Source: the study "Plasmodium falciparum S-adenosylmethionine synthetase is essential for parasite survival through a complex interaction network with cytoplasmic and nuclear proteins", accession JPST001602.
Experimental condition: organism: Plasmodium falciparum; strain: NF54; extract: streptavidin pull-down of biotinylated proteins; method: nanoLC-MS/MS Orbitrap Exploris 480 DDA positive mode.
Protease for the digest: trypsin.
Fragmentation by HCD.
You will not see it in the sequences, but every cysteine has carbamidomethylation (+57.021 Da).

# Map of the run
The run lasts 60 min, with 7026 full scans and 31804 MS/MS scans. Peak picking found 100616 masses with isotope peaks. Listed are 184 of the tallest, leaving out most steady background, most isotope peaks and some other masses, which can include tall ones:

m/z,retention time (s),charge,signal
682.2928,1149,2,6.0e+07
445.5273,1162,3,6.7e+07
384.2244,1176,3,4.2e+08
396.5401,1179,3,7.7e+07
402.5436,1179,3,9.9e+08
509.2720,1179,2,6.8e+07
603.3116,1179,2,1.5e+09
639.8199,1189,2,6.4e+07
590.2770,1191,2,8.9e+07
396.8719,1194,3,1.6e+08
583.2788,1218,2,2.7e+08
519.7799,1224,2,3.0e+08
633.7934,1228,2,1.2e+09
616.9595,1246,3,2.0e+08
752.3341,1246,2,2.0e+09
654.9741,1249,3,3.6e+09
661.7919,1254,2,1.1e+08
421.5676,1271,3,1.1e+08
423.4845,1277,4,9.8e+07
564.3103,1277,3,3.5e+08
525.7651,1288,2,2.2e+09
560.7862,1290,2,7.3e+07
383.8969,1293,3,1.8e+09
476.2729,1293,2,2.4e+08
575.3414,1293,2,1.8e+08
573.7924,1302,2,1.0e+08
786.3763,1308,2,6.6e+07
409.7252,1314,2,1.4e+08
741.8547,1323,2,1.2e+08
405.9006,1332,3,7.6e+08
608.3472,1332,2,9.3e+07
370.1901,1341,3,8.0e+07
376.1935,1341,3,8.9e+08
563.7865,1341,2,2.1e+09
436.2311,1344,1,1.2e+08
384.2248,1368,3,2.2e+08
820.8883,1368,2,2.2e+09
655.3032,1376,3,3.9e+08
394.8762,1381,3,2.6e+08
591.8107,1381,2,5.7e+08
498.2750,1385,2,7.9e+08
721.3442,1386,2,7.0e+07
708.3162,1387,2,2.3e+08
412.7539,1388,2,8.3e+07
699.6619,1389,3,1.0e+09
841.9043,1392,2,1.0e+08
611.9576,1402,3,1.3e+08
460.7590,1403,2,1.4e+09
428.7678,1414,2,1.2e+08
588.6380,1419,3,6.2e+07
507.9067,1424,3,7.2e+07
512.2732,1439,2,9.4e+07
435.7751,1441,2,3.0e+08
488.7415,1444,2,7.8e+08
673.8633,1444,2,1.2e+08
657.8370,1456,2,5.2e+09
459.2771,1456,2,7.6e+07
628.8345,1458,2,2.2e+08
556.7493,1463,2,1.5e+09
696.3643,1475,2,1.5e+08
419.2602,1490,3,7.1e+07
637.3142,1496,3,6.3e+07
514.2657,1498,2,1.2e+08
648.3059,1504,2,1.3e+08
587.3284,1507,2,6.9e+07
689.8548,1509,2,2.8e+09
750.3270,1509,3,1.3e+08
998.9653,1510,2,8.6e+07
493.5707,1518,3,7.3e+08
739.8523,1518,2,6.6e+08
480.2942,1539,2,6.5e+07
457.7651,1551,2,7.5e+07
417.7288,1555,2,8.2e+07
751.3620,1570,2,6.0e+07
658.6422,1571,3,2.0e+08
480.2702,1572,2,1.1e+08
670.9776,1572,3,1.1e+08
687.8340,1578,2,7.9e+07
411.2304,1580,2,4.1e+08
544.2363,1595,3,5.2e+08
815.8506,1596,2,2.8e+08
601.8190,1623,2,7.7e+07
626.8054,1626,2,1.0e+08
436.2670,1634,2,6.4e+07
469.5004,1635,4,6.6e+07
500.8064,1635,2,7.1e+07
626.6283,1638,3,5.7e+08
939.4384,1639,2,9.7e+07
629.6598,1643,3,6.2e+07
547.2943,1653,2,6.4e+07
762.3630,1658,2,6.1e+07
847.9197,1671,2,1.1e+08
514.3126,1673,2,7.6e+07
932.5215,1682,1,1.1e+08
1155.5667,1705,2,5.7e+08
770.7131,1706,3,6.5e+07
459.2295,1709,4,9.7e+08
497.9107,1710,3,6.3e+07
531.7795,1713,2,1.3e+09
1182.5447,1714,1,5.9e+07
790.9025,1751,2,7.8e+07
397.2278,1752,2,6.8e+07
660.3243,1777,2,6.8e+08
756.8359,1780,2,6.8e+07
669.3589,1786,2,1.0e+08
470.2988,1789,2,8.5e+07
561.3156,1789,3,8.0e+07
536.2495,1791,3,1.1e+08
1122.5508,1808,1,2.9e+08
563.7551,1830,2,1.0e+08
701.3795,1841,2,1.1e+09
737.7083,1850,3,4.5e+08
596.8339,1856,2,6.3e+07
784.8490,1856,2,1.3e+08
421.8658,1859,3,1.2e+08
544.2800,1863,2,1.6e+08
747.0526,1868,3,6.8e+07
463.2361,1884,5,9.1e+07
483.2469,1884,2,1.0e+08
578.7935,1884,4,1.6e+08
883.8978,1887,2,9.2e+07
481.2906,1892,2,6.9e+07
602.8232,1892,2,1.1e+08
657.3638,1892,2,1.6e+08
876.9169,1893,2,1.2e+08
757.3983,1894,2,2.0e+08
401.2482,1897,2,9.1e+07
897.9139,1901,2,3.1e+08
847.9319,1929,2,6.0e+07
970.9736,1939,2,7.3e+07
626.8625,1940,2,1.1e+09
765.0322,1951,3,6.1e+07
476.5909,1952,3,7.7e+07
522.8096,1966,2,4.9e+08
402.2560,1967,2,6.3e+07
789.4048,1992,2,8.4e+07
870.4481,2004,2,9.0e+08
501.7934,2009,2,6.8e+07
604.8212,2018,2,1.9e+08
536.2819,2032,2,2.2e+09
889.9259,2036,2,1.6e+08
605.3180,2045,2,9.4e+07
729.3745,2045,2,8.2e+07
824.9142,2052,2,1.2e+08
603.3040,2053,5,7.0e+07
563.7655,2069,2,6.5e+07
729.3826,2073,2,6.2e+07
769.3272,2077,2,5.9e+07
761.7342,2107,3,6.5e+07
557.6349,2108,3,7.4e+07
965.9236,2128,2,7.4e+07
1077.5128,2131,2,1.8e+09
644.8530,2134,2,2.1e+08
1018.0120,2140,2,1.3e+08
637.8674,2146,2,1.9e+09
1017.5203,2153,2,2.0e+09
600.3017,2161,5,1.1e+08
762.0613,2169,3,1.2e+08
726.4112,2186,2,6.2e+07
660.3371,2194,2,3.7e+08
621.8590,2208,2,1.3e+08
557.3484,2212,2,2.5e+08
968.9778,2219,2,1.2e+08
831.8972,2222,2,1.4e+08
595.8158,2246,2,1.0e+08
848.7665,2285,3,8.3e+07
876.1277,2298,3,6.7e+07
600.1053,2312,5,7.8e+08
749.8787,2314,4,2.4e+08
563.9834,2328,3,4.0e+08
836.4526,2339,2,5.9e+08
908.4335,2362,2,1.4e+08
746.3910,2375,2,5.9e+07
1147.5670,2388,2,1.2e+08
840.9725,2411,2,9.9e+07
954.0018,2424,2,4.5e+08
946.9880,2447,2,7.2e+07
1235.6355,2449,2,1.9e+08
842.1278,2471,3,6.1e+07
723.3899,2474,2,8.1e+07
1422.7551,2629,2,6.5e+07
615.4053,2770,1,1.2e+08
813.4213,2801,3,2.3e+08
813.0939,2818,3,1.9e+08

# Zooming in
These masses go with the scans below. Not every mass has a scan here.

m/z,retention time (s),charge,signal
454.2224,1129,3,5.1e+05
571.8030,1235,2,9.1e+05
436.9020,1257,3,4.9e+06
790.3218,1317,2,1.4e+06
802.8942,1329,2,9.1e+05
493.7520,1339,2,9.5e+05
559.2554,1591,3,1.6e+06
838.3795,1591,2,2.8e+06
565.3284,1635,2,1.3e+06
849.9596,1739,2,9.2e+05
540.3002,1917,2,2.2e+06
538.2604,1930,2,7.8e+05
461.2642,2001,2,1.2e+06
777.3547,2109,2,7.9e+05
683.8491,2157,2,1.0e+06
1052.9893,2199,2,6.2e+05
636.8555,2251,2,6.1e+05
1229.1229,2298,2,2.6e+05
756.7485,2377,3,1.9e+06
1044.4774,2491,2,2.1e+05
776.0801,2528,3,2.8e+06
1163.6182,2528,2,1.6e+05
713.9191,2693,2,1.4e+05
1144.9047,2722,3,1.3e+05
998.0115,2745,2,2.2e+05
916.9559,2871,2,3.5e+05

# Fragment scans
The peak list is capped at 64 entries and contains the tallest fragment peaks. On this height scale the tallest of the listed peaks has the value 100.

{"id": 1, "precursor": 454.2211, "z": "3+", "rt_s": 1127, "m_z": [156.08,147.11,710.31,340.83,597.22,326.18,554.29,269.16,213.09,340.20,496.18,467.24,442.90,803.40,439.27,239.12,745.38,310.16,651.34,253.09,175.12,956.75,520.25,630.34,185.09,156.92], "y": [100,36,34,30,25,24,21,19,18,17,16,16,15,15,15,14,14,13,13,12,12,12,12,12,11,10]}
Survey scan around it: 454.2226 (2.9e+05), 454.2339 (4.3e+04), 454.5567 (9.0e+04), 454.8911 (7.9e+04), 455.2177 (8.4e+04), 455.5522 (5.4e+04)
Likeliest peptide: LTHDQDPDVALH
Posterior probability: 99%
Labelled peaks:
156.08  y1
185.09  DP-CO internal
213.09  DP internal
239.12  TH internal
253.09  HD internal
269.16  y2
326.18  y6²⁺
340.20  y3
439.27  y4
496.18  HDQD internal
554.29  y5
651.34  y6
710.31  b6

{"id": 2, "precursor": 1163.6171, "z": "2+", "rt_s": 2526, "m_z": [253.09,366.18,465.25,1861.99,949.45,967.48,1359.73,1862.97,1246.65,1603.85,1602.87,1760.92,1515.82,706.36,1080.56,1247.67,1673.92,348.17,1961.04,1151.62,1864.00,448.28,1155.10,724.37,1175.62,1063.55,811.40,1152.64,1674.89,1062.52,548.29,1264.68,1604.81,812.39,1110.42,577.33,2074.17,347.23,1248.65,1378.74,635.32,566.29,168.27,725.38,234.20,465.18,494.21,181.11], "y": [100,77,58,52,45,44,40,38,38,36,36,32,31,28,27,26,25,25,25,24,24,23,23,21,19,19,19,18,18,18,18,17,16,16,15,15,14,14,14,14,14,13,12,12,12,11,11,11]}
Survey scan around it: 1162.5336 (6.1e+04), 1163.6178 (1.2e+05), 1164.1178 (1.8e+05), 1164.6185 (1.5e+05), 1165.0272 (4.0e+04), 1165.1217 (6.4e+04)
Likeliest peptide: HDIVTSASGVIALLNEEETSLK
Posterior probability: 99%
Labelled peaks:
253.09  b2
347.23  y3
348.17  b3-H2O
366.18  b3
448.28  y4
465.25  b4
548.29  b5-H2O
566.29  b5
635.32  b6-H2O
706.36  y6
724.37  b7
811.40  b8
949.45  y8
967.48  b10
1062.52  y9
1080.56  b11
1151.62  b12
1155.10  parent-NH3²⁺
1175.62  y10
1246.65  y11
1264.68  b13
1359.73  y12
1515.82  y14
1602.87  y15
1603.85  b16-NH3
1673.92  y16
1760.92  y17
1861.99  y18
1961.04  y19

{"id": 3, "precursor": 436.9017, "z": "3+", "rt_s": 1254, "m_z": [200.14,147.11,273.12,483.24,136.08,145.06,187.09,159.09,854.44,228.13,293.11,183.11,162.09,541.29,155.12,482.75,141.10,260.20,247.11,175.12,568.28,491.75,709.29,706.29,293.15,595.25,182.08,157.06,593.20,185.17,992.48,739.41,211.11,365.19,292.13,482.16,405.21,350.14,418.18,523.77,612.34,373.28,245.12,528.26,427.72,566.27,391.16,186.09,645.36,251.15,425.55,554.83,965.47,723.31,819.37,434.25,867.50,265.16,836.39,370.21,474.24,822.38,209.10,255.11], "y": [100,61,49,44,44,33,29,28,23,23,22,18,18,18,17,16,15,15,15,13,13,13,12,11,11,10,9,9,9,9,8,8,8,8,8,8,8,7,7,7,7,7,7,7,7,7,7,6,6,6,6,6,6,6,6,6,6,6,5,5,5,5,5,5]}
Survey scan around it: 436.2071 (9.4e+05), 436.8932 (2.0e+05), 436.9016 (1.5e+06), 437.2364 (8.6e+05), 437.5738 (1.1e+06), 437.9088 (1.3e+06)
Likeliest peptide: NIVQDNHDIIK
Posterior probability: 99%
Labelled peaks:
147.11  y1
200.14  a2
211.11  b2-NH3
228.13  b2
260.20  y2
370.21  y6²⁺
373.28  y3
427.72  y7²⁺
482.16  DNHD internal
482.75  y8-H2O²⁺
483.24  y8-NH3²⁺
491.75  y8²⁺
541.29  y9²⁺
739.41  y6
854.44  y7
965.47  y8-NH3

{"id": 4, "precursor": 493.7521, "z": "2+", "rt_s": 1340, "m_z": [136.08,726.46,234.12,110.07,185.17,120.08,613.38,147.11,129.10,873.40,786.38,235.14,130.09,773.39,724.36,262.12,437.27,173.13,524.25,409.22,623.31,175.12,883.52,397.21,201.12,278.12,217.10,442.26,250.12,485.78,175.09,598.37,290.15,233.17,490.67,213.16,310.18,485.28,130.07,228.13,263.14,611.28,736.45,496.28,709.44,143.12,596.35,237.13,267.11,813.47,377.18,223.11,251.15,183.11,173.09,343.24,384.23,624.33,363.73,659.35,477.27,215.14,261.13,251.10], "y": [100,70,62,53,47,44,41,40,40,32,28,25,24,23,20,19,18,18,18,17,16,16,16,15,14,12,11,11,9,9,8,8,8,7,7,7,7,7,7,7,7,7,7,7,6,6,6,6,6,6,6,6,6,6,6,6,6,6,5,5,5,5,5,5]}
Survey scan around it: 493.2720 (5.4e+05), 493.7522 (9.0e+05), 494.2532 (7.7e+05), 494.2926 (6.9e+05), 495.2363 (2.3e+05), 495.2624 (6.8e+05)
Likeliest peptide: ISYVDAYR
Posterior probability: 99%
Labelled peaks:
136.08  Imm-Y
173.13  a2
175.12  y1
183.11  b2-H2O
201.12  b2
409.22  y3
524.25  y4
623.31  y5
786.38  y6

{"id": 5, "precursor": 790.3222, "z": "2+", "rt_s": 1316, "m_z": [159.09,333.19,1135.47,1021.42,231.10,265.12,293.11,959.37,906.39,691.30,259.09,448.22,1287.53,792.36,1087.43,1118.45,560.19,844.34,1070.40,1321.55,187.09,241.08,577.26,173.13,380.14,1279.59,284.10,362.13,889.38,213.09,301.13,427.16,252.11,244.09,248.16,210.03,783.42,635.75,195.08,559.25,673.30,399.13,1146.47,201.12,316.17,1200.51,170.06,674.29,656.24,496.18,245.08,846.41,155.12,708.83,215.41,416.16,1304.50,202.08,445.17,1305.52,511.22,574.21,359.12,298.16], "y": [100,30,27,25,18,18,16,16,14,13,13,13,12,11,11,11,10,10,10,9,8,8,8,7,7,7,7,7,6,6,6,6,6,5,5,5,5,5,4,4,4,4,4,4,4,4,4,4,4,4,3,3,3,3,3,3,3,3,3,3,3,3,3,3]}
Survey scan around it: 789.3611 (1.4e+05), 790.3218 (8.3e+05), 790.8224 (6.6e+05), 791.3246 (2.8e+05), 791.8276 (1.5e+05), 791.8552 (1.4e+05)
Likeliest peptide: EEWNDNTNEDWK
Posterior probability: 99%
Labelled peaks:
159.09  Imm-W
231.10  a2
241.08  b2-H2O
244.09  NE internal
245.08  ED internal
259.09  b2
301.13  WN internal
316.17  y2-NH3
333.19  y2
416.16  WND internal
445.17  b3
448.22  y3
511.22  y8²⁺
559.25  y4-H2O
577.26  y4
656.24  b5-H2O
673.30  y5-H2O
674.29  y5-NH3
691.30  y5
792.36  y6
889.38  y7-NH3
906.39  y7
1021.42  y8
1118.45  y9-NH3
1135.47  y9
1321.55  y10

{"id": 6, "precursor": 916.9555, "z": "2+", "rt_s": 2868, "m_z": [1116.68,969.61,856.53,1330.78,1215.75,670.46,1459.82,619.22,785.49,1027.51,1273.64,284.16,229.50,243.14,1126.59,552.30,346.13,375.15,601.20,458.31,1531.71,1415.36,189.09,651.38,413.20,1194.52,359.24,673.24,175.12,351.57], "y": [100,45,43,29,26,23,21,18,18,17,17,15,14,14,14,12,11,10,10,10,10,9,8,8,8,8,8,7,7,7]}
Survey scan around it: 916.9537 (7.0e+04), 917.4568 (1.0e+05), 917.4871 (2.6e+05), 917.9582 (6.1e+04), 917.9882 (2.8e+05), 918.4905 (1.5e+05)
Likeliest peptide: STLEEFVDNFVYELK
Posterior probability: 99%
Labelled peaks:
189.09  b2
284.16  b3-H2O
413.20  b4-H2O
552.30  y4
651.38  y5
1027.51  y8
1126.59  y9
1273.64  y10
1531.71  y12

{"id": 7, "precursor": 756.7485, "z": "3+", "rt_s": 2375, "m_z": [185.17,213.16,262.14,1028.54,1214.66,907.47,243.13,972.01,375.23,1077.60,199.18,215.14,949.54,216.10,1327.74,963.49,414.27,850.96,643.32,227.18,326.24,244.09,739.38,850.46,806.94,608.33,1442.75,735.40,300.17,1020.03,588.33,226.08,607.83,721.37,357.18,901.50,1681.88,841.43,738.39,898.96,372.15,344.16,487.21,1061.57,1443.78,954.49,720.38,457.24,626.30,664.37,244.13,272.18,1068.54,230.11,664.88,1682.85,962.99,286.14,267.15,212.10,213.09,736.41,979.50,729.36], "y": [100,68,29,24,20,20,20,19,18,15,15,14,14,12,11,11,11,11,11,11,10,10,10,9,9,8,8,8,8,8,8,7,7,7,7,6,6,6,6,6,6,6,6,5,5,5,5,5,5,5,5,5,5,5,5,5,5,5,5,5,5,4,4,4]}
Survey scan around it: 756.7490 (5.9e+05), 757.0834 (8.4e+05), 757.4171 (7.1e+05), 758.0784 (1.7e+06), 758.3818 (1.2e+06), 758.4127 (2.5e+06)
Likeliest peptide: VLLENSGLDIHQTLFNVIDK
Posterior probability: 99%
Labelled peaks:
185.17  a2
199.18  LL-CO internal
212.10  QT-H2O internal
213.16  b2
215.14  TL internal
216.10  EN-CO internal
226.08  EN-H2O internal
227.18  LL internal
230.11  QT internal
243.13  LE internal
244.09  EN internal
244.13  y2-H2O
262.14  y2
286.14  GLD internal
326.24  b3
357.18  LEN internal
375.23  y3
588.33  y5
607.83  y10²⁺
608.33  y10²⁺ iso1
664.37  y11²⁺
735.40  y6
806.94  y14²⁺
841.43  y15-H2O²⁺
850.46  y15²⁺
850.96  y15²⁺ iso1
898.96  y16-NH3²⁺
907.47  y16²⁺
949.54  y8
962.99  y17-H2O²⁺
963.49  y17-NH3²⁺
972.01  y17²⁺
1020.03  y18-NH3²⁺
1028.54  y18²⁺
1061.57  b19²⁺
1077.60  y9
1214.66  y10
1327.74  y11
1442.75  y12
1681.88  y15-H2O
1682.85  y15-NH3

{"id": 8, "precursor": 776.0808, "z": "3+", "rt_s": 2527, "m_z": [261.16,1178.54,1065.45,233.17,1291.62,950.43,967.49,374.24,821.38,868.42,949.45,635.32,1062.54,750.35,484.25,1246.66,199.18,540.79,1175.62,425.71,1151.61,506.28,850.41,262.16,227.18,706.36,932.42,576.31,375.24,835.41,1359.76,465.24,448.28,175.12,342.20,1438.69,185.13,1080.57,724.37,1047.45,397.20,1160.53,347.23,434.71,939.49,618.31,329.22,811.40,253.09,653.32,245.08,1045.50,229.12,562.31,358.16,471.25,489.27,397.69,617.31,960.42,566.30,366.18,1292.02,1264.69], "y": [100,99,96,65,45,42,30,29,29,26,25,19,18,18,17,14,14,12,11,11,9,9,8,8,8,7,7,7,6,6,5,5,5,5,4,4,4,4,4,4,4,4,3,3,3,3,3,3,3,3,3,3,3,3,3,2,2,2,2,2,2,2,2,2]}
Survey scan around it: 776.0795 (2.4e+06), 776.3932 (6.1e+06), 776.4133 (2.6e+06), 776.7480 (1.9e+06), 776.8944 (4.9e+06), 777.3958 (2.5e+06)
The same neutral mass as scan 2, at another charge and at about the same time. The peaks in common include scan 2's y3, y4, y6, y8, y9, y10, y11 and y12.
Likeliest peptide: HDIVTSASGVIALLNEEETSLK
Posterior probability: 99%
Labelled peaks:
253.09  b2
329.22  y3-H2O
347.23  y3
366.18  b3
397.20  b8-H2O²⁺
425.71  b9-H2O²⁺
434.71  b9²⁺
448.28  y4
465.24  b4
484.25  b10²⁺
540.79  b11²⁺
566.30  b5
576.31  b12²⁺
635.32  b6-H2O
653.32  b6
706.36  y6
724.37  b7
811.40  b8
835.41  y7
850.41  b9-H2O
868.42  b9
932.42  y8-NH3
949.45  y8
967.49  b10
1045.50  y9-NH3
1062.54  y9
1080.57  b11
1151.61  b12
1175.62  y10
1246.66  y11
1264.69  b13
1359.76  y12
Likely interfering peptide: LFILDEADEMLSR/2 at m/z 776.39, with y1 175.12, b2 261.16, b3 374.24, y4 506.28, y6 750.35, y7 821.38, y8 950.43, y9 1065.45, y10 1178.54, y11 1291.62, y12 1438.69

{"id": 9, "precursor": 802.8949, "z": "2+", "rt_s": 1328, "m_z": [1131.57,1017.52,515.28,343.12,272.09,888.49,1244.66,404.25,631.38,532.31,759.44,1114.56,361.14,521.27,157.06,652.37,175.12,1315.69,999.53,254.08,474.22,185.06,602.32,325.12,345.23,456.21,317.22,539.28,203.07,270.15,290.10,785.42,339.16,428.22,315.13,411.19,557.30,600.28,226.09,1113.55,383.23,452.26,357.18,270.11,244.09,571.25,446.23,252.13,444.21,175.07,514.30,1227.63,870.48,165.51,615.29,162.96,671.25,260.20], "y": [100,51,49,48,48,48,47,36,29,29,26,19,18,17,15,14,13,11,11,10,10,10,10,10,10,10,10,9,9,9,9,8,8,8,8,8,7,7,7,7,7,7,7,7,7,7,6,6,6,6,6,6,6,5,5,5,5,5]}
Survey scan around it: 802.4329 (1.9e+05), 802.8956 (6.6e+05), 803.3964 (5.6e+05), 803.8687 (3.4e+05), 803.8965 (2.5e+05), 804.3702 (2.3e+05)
Likeliest peptide: N(deam)SSALNEEQVQSGIK
Posterior probability: 99%
Labelled peaks:
175.07  a2
185.06  b2-H2O
203.07  b2
226.09  NE-H2O internal
244.09  NE internal
260.20  y2
272.09  b3-H2O
290.10  b3
317.22  y3
343.12  b4-H2O
357.18  LNE internal
361.14  b4
404.25  y4
428.22  ALNE internal
456.21  b5-H2O
474.22  b5
514.30  y5-H2O
515.28  y5-NH3
532.31  y5
631.38  y6
759.44  y7
870.48  y8-H2O
888.49  y8
999.53  y9-H2O
1017.52  y9
1113.55  y10-H2O
1131.57  y10
1227.63  y11-NH3
1244.66  y11
1315.69  y12

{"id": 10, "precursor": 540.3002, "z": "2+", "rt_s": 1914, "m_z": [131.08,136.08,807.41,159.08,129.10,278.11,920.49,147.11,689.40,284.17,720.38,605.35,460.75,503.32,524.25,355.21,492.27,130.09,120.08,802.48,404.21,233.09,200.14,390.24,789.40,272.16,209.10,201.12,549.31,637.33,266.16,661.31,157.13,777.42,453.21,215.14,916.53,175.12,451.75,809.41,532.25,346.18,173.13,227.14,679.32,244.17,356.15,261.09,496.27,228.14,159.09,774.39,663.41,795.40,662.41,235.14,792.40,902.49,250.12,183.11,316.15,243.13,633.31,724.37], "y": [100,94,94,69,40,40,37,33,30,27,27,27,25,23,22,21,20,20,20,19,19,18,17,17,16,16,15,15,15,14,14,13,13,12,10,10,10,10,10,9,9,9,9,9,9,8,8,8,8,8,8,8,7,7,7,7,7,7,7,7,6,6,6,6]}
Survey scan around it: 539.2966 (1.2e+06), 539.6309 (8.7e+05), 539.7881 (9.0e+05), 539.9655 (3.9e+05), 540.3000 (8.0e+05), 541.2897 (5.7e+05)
Likeliest peptide: YNIWLGSVK
Posterior probability: 99%
Labelled peaks:
129.10  y1-H2O
130.09  y1-NH3
136.08  Imm-Y
147.11  y1
159.09  Imm-W
250.12  a2
261.09  b2-NH3
278.11  b2
390.24  y4
503.32  y5
689.40  y6
802.48  y7
916.53  y8

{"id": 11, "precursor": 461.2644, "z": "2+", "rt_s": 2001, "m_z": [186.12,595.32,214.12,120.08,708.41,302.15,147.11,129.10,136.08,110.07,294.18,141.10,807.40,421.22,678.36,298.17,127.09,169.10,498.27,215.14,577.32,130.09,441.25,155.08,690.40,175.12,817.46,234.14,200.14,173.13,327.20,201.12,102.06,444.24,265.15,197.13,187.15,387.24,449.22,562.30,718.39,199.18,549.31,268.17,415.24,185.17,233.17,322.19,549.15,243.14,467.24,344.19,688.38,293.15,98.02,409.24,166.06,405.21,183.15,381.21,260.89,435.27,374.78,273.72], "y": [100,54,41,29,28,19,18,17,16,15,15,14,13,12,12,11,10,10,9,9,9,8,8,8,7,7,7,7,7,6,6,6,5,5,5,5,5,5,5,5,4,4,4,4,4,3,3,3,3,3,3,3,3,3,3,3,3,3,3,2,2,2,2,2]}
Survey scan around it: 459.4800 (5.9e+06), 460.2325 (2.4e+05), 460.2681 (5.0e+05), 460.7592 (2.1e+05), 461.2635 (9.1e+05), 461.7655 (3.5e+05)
Likeliest peptide: NVLPGFFK
Posterior probability: 99%
Labelled peaks:
120.08  Imm-F
127.09  PG-CO internal
129.10  y1-H2O
130.09  y1-NH3
147.11  y1
155.08  PG internal
186.12  a2
214.12  b2
268.17  LPG internal
294.18  y2
298.17  y5²⁺
302.15  PGF internal
327.20  b3
415.24  LPGF internal
441.25  y3
449.22  PGFF internal
498.27  y4
595.32  y5
708.41  y6

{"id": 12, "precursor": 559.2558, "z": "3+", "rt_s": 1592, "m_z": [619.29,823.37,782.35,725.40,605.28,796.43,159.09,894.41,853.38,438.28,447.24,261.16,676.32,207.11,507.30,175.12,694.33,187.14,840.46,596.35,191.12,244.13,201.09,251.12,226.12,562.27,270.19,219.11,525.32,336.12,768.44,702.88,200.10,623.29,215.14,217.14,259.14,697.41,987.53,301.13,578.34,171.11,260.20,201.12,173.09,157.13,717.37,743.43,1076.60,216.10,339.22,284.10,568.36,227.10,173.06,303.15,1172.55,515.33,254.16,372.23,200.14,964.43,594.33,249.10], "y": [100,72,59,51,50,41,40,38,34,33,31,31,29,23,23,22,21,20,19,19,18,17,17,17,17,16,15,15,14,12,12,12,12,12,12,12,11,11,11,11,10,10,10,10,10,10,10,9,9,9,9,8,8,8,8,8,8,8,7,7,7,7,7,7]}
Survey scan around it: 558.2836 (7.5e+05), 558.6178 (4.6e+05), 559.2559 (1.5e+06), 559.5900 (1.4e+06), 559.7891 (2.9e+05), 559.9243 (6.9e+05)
Likeliest peptide: RLS(ph)VSAEAYGDWNK
Posterior probability: 98%
Labelled peaks:
159.09  Imm-W
173.06  GD internal
173.09  AE-CO internal
201.09  AE internal
244.13  y2-NH3
261.16  y2
270.19  b2
301.13  WN internal
303.15  b5-H2O²⁺
336.12  YGD internal
339.22  b3-H3PO4
438.28  b4-H3PO4
447.24  y3
525.32  b5-H3PO4
562.27  y4
596.35  b6-H3PO4
605.28  b5-H2O
619.29  y5
623.29  b5
676.32  b6-H2O
694.33  b6
725.40  b7-H3PO4
782.35  y6
796.43  b8-H3PO4
823.37  b7
853.38  y7
894.41  b8
964.43  y8-H2O

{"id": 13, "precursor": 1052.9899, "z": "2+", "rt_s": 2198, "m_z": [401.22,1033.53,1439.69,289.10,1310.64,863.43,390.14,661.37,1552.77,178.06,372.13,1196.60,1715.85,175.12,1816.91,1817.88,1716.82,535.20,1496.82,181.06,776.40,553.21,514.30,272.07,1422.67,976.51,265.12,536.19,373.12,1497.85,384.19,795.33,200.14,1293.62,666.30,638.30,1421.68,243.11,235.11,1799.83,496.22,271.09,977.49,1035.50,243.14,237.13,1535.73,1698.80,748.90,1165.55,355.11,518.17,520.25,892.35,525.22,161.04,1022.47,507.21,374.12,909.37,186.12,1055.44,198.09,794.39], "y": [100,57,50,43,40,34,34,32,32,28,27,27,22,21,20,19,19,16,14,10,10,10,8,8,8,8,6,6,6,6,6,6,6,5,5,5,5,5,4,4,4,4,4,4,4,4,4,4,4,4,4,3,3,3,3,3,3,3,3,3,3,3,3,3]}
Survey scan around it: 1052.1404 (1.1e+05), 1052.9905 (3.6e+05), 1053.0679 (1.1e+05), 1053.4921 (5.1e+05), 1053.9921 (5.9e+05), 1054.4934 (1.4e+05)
Likeliest peptide: CQTYLENYGISDFIPER
Posterior probability: 99%
Labelled peaks:
175.12  y1
237.13  TY-CO internal
243.14  LE internal
265.12  TY internal
271.09  b2-H2O
272.07  b2-NH3
289.10  b2
372.13  b3-H2O
373.12  b3-NH3
384.19  y3-NH3
390.14  b3
401.22  y3
514.30  y4
525.22  a4
535.20  b4-H2O
536.19  b4-NH3
553.21  b4
638.30  a5
661.37  y5
666.30  b5
776.40  y6
795.33  b6
863.43  y7
892.35  b7-NH3
909.37  b7
976.51  y8
1033.53  y9
1196.60  y10
1293.62  y11-NH3
1310.64  y11
1421.68  y12-H2O
1422.67  y12-NH3
1439.69  y12
1535.73  y13-NH3
1552.77  y13
1698.80  y14-NH3
1715.85  y14
1799.83  y15-NH3

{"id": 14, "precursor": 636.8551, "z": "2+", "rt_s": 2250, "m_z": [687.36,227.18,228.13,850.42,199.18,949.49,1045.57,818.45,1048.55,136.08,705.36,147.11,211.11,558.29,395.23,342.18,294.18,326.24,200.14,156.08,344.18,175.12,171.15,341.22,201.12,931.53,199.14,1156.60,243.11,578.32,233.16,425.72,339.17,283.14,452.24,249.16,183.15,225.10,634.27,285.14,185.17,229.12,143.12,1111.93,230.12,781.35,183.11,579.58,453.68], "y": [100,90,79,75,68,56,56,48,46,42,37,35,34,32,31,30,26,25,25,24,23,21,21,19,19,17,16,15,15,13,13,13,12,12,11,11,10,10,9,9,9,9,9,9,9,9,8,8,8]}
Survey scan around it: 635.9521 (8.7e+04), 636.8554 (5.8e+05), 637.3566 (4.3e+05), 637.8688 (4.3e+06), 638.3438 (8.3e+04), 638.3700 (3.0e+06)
Likeliest peptide: VQNLLFYTFK
Posterior probability: 99%
Labelled peaks:
136.08  Imm-Y
147.11  y1
199.18  LL-CO internal
200.14  a2
211.11  b2-NH3
227.18  LL internal
228.13  b2
243.11  QN internal
294.18  y2
341.22  NLL internal
342.18  b3
344.18  y5-H2O²⁺
395.23  y3
558.29  y4
578.32  y9-H2O²⁺
687.36  y5-H2O
705.36  y5
818.45  y6
931.53  y7
1045.57  y8
1156.60  y9-NH3

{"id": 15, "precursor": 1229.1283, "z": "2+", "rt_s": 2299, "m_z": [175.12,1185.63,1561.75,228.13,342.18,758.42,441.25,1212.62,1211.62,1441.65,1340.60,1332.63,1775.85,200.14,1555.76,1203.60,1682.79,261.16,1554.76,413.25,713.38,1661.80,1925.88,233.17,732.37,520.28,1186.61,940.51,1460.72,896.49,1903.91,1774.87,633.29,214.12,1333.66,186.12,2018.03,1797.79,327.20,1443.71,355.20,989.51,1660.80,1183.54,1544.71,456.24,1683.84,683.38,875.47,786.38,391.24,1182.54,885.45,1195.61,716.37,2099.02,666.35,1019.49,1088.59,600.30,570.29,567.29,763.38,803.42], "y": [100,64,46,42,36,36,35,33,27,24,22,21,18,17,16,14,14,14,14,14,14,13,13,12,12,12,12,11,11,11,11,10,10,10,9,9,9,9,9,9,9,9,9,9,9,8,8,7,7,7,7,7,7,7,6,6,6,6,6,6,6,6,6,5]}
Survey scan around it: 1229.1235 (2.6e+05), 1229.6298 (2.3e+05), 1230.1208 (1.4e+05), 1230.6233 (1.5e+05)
Likeliest peptide: NINVLENVTQEDVNNQLEMLK
Posterior probability: 99%
Labelled peaks:
200.14  a2
228.13  b2
327.20  INV internal
342.18  b3
391.24  y3
413.25  a4
441.25  b4
520.28  y4
666.35  b6-NH3
683.38  b6
875.47  y7
896.49  b8
989.51  y8
1088.59  y9
1203.60  y10
1332.63  y11
1460.72  y12
1544.71  y13-NH3
1561.75  y13
1660.80  y14
1661.80  y14 iso1
1774.87  y15
1903.91  y16
2099.02  y18-NH3

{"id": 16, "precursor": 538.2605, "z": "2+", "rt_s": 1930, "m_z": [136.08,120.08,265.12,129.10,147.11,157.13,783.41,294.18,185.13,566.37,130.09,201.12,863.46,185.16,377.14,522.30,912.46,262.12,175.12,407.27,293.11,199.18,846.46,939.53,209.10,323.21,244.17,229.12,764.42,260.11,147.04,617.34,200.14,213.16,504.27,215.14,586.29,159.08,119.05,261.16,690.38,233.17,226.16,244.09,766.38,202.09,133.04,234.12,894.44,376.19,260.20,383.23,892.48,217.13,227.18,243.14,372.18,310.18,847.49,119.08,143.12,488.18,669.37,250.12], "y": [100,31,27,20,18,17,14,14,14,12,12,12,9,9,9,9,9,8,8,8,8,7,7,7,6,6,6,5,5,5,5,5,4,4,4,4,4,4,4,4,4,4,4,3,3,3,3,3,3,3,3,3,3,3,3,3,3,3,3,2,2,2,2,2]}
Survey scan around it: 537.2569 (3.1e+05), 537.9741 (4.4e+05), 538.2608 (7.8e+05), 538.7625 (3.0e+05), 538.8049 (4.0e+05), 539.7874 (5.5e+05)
Likeliest peptide: YENFDIFK
Posterior probability: 99%
Labelled peaks:
120.08  Imm-F
129.10  y1-H2O
130.09  y1-NH3
136.08  Imm-Y
147.11  y1
201.12  DI-CO internal
229.12  DI internal
233.17  IF-CO internal
234.12  NF-CO internal
244.09  EN internal
261.16  IF internal
262.12  NF internal
265.12  a2
293.11  b2
294.18  y2
376.19  FDI internal
377.14  NFD internal
407.27  y3
522.30  y4
669.37  y5
766.38  y6-NH3
783.41  y6
894.44  y7-H2O
912.46  y7

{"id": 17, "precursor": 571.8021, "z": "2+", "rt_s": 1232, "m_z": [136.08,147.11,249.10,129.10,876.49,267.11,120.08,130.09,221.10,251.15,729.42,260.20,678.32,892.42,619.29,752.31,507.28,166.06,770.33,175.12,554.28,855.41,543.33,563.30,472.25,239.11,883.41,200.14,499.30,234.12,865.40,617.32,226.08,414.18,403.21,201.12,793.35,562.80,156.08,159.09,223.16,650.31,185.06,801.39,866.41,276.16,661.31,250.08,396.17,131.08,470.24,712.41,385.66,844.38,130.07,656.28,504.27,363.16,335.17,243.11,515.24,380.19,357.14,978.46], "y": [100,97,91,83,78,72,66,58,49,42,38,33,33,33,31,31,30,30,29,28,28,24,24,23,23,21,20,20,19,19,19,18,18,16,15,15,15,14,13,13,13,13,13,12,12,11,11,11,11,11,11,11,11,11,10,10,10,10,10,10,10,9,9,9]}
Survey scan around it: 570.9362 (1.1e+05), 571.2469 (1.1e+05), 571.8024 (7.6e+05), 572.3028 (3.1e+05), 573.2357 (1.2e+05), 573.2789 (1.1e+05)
Likeliest peptide: EHFNQNLIK
Posterior probability: 99%
Labelled peaks:
120.08  Imm-F
129.10  y1-H2O
130.09  y1-NH3
147.11  y1
239.11  a2
243.11  NQ internal
249.10  b2-H2O
260.20  y2
267.11  b2
385.66  b6²⁺
414.18  b3
470.24  NQNL internal
507.28  y8²⁺
562.80  parent-H2O²⁺
563.30  parent-NH3²⁺
656.28  b5
729.42  y6
752.31  b6-H2O
770.33  b6
855.41  a7
865.40  b7-H2O
876.49  y7
883.41  b7

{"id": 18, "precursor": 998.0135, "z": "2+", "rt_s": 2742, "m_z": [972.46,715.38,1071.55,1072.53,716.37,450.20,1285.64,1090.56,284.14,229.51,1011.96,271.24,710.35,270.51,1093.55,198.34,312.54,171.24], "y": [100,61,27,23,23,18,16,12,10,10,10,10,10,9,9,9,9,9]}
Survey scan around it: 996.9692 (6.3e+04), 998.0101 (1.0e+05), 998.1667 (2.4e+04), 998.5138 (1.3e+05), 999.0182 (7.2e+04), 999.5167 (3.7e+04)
Likeliest peptide: SSQFFITLVPCPWLDGK
Posterior probability: 85%
Also possible: none of these (15%)
Labelled peaks:
450.20  b4
710.35  b6
715.38  y6
972.46  y8
1071.55  y9
1285.64  y11

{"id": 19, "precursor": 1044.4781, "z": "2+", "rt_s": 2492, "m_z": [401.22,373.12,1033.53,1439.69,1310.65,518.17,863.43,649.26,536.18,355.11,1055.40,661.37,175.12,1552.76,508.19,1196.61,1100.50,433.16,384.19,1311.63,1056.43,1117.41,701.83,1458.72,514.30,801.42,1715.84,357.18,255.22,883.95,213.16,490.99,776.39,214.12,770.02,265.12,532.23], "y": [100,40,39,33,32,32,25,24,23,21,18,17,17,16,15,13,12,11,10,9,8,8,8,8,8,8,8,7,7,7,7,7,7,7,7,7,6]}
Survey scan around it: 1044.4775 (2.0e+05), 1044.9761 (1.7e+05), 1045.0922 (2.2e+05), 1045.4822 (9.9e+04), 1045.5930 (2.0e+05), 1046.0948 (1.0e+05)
Against scan 13, the neutral mass is about 17.02 Da lighter. Shared peaks include that scan's y6, y7, y9, y10, y11, y12, y13 and y14. Moved by the same mass: scan 13's b3 to 373.12, b4 to 536.18, b5 to 649.26.
Likeliest peptide: CQ(-nh3)TYLENYGISDFIPER
Posterior probability: 75%
Also possible: none of these (25%)
Labelled peaks:
175.12  y1
265.12  TY internal
355.11  b3-H2O
357.18  LEN internal
373.12  b3
384.19  y3-NH3
401.22  y3
508.19  a4
514.30  y4
518.17  b4-H2O
536.18  b4
649.26  b5
661.37  y5
776.39  y6
863.43  y7
1033.53  y9
1055.40  b8
1196.61  y10
1310.65  y11
1439.69  y12
1552.76  y13
1715.84  y14

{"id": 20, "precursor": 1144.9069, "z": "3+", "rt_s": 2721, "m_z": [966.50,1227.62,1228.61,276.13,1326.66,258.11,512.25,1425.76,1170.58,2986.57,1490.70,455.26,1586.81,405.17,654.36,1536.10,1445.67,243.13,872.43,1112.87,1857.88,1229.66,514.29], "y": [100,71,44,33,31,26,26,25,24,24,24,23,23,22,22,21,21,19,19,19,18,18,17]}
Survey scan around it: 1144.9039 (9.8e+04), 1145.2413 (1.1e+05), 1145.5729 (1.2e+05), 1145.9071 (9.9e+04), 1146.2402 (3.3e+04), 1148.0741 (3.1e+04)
Likeliest peptide: none found

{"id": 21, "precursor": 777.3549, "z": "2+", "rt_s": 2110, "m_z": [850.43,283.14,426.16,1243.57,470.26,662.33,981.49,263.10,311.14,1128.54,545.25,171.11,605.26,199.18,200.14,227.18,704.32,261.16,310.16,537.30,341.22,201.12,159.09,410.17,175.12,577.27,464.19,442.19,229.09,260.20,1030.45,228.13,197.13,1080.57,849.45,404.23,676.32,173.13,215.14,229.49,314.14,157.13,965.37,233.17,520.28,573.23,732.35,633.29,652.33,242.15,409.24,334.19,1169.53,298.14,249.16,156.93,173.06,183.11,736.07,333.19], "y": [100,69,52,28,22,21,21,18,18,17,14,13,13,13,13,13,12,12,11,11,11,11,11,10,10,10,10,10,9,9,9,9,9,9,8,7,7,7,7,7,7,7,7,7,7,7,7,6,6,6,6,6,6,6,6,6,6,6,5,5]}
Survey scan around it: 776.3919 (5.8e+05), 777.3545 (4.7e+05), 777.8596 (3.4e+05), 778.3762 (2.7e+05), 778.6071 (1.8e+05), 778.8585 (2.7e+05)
Likeliest peptide: YFDFMPTDQYVK
Posterior probability: 99%
Labelled peaks:
263.10  FD internal
283.14  a2
311.14  b2
314.14  PTD internal
409.24  y3
410.17  FDF internal
426.16  b3
442.19  PTDQ internal
520.28  y4-NH3
537.30  y4
573.23  b4
605.26  PTDQY internal
652.33  y5
704.32  PTDQYV internal
850.43  y7
981.49  y8
1128.54  y9
1243.57  y10

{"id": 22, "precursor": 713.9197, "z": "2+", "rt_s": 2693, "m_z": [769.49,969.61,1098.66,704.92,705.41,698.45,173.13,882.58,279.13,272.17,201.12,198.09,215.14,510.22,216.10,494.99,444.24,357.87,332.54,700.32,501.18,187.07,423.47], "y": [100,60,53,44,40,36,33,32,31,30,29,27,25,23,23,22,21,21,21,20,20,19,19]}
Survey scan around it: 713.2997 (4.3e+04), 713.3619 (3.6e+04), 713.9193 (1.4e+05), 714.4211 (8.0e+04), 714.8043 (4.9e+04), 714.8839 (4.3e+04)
Likeliest peptide: QSLESIASLLLPR
Posterior probability: 99%
Labelled peaks:
173.13  SL-CO internal
198.09  b2-H2O
201.12  SL internal
216.10  b2
272.17  y2
698.45  y6
704.92  parent-H2O²⁺
705.41  parent-NH3²⁺
769.49  y7
882.58  y8
969.61  y9
1098.66  y10

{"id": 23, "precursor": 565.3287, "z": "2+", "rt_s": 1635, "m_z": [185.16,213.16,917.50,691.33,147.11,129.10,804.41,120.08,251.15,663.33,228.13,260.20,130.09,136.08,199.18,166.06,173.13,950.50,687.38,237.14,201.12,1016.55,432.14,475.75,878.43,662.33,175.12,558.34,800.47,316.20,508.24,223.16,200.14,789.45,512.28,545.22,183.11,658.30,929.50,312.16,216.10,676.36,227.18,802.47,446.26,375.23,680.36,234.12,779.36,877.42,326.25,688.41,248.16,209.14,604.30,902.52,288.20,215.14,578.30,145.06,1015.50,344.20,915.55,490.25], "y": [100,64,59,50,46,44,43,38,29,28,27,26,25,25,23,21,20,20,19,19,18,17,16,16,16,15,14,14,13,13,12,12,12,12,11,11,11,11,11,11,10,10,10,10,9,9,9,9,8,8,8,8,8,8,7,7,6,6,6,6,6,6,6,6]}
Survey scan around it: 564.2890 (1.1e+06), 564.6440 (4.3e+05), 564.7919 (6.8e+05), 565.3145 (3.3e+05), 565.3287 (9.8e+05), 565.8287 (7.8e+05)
Likeliest peptide: IVIISNDDIK
Posterior probability: 99%
Labelled peaks:
129.10  y1-H2O
130.09  y1-NH3
147.11  y1
185.16  a2
213.16  b2
260.20  y2
326.25  b3
375.23  y3
432.14  SNDD internal
490.25  y4
604.30  y5
691.33  y6
804.41  y7
917.50  y8

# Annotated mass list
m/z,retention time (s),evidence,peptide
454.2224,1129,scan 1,LTHDQDPDVALH
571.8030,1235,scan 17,EHFNQNLIK
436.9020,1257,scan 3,NIVQDNHDIIK
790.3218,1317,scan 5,EEWNDNTNEDWK
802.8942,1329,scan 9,N(deam)SSALNEEQVQSGIK
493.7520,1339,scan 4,ISYVDAYR
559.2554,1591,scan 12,RLS(ph)VSAEAYGDWNK
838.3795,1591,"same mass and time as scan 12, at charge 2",RLS(ph)VSAEAYGDWNK
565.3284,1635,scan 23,IVIISNDDIK
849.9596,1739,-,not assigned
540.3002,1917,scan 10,YNIWLGSVK
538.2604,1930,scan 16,YENFDIFK
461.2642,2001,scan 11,NVLPGFFK
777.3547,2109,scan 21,YFDFMPTDQYVK
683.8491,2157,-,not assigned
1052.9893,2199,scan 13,CQTYLENYGISDFIPER
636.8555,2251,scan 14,VQNLLFYTFK
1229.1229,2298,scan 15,NINVLENVTQEDVNNQLEMLK
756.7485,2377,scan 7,VLLENSGLDIHQTLFNVIDK
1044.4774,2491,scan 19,CQ(-nh3)TYLENYGISDFIPER (uncertain)
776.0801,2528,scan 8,HDIVTSASGVIALLNEEETSLK
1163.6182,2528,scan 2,HDIVTSASGVIALLNEEETSLK
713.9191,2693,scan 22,QSLESIASLLLPR
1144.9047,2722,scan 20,not assigned
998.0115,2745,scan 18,SSQFFITLVPCPWLDGK
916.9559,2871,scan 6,STLEEFVDNFVYELK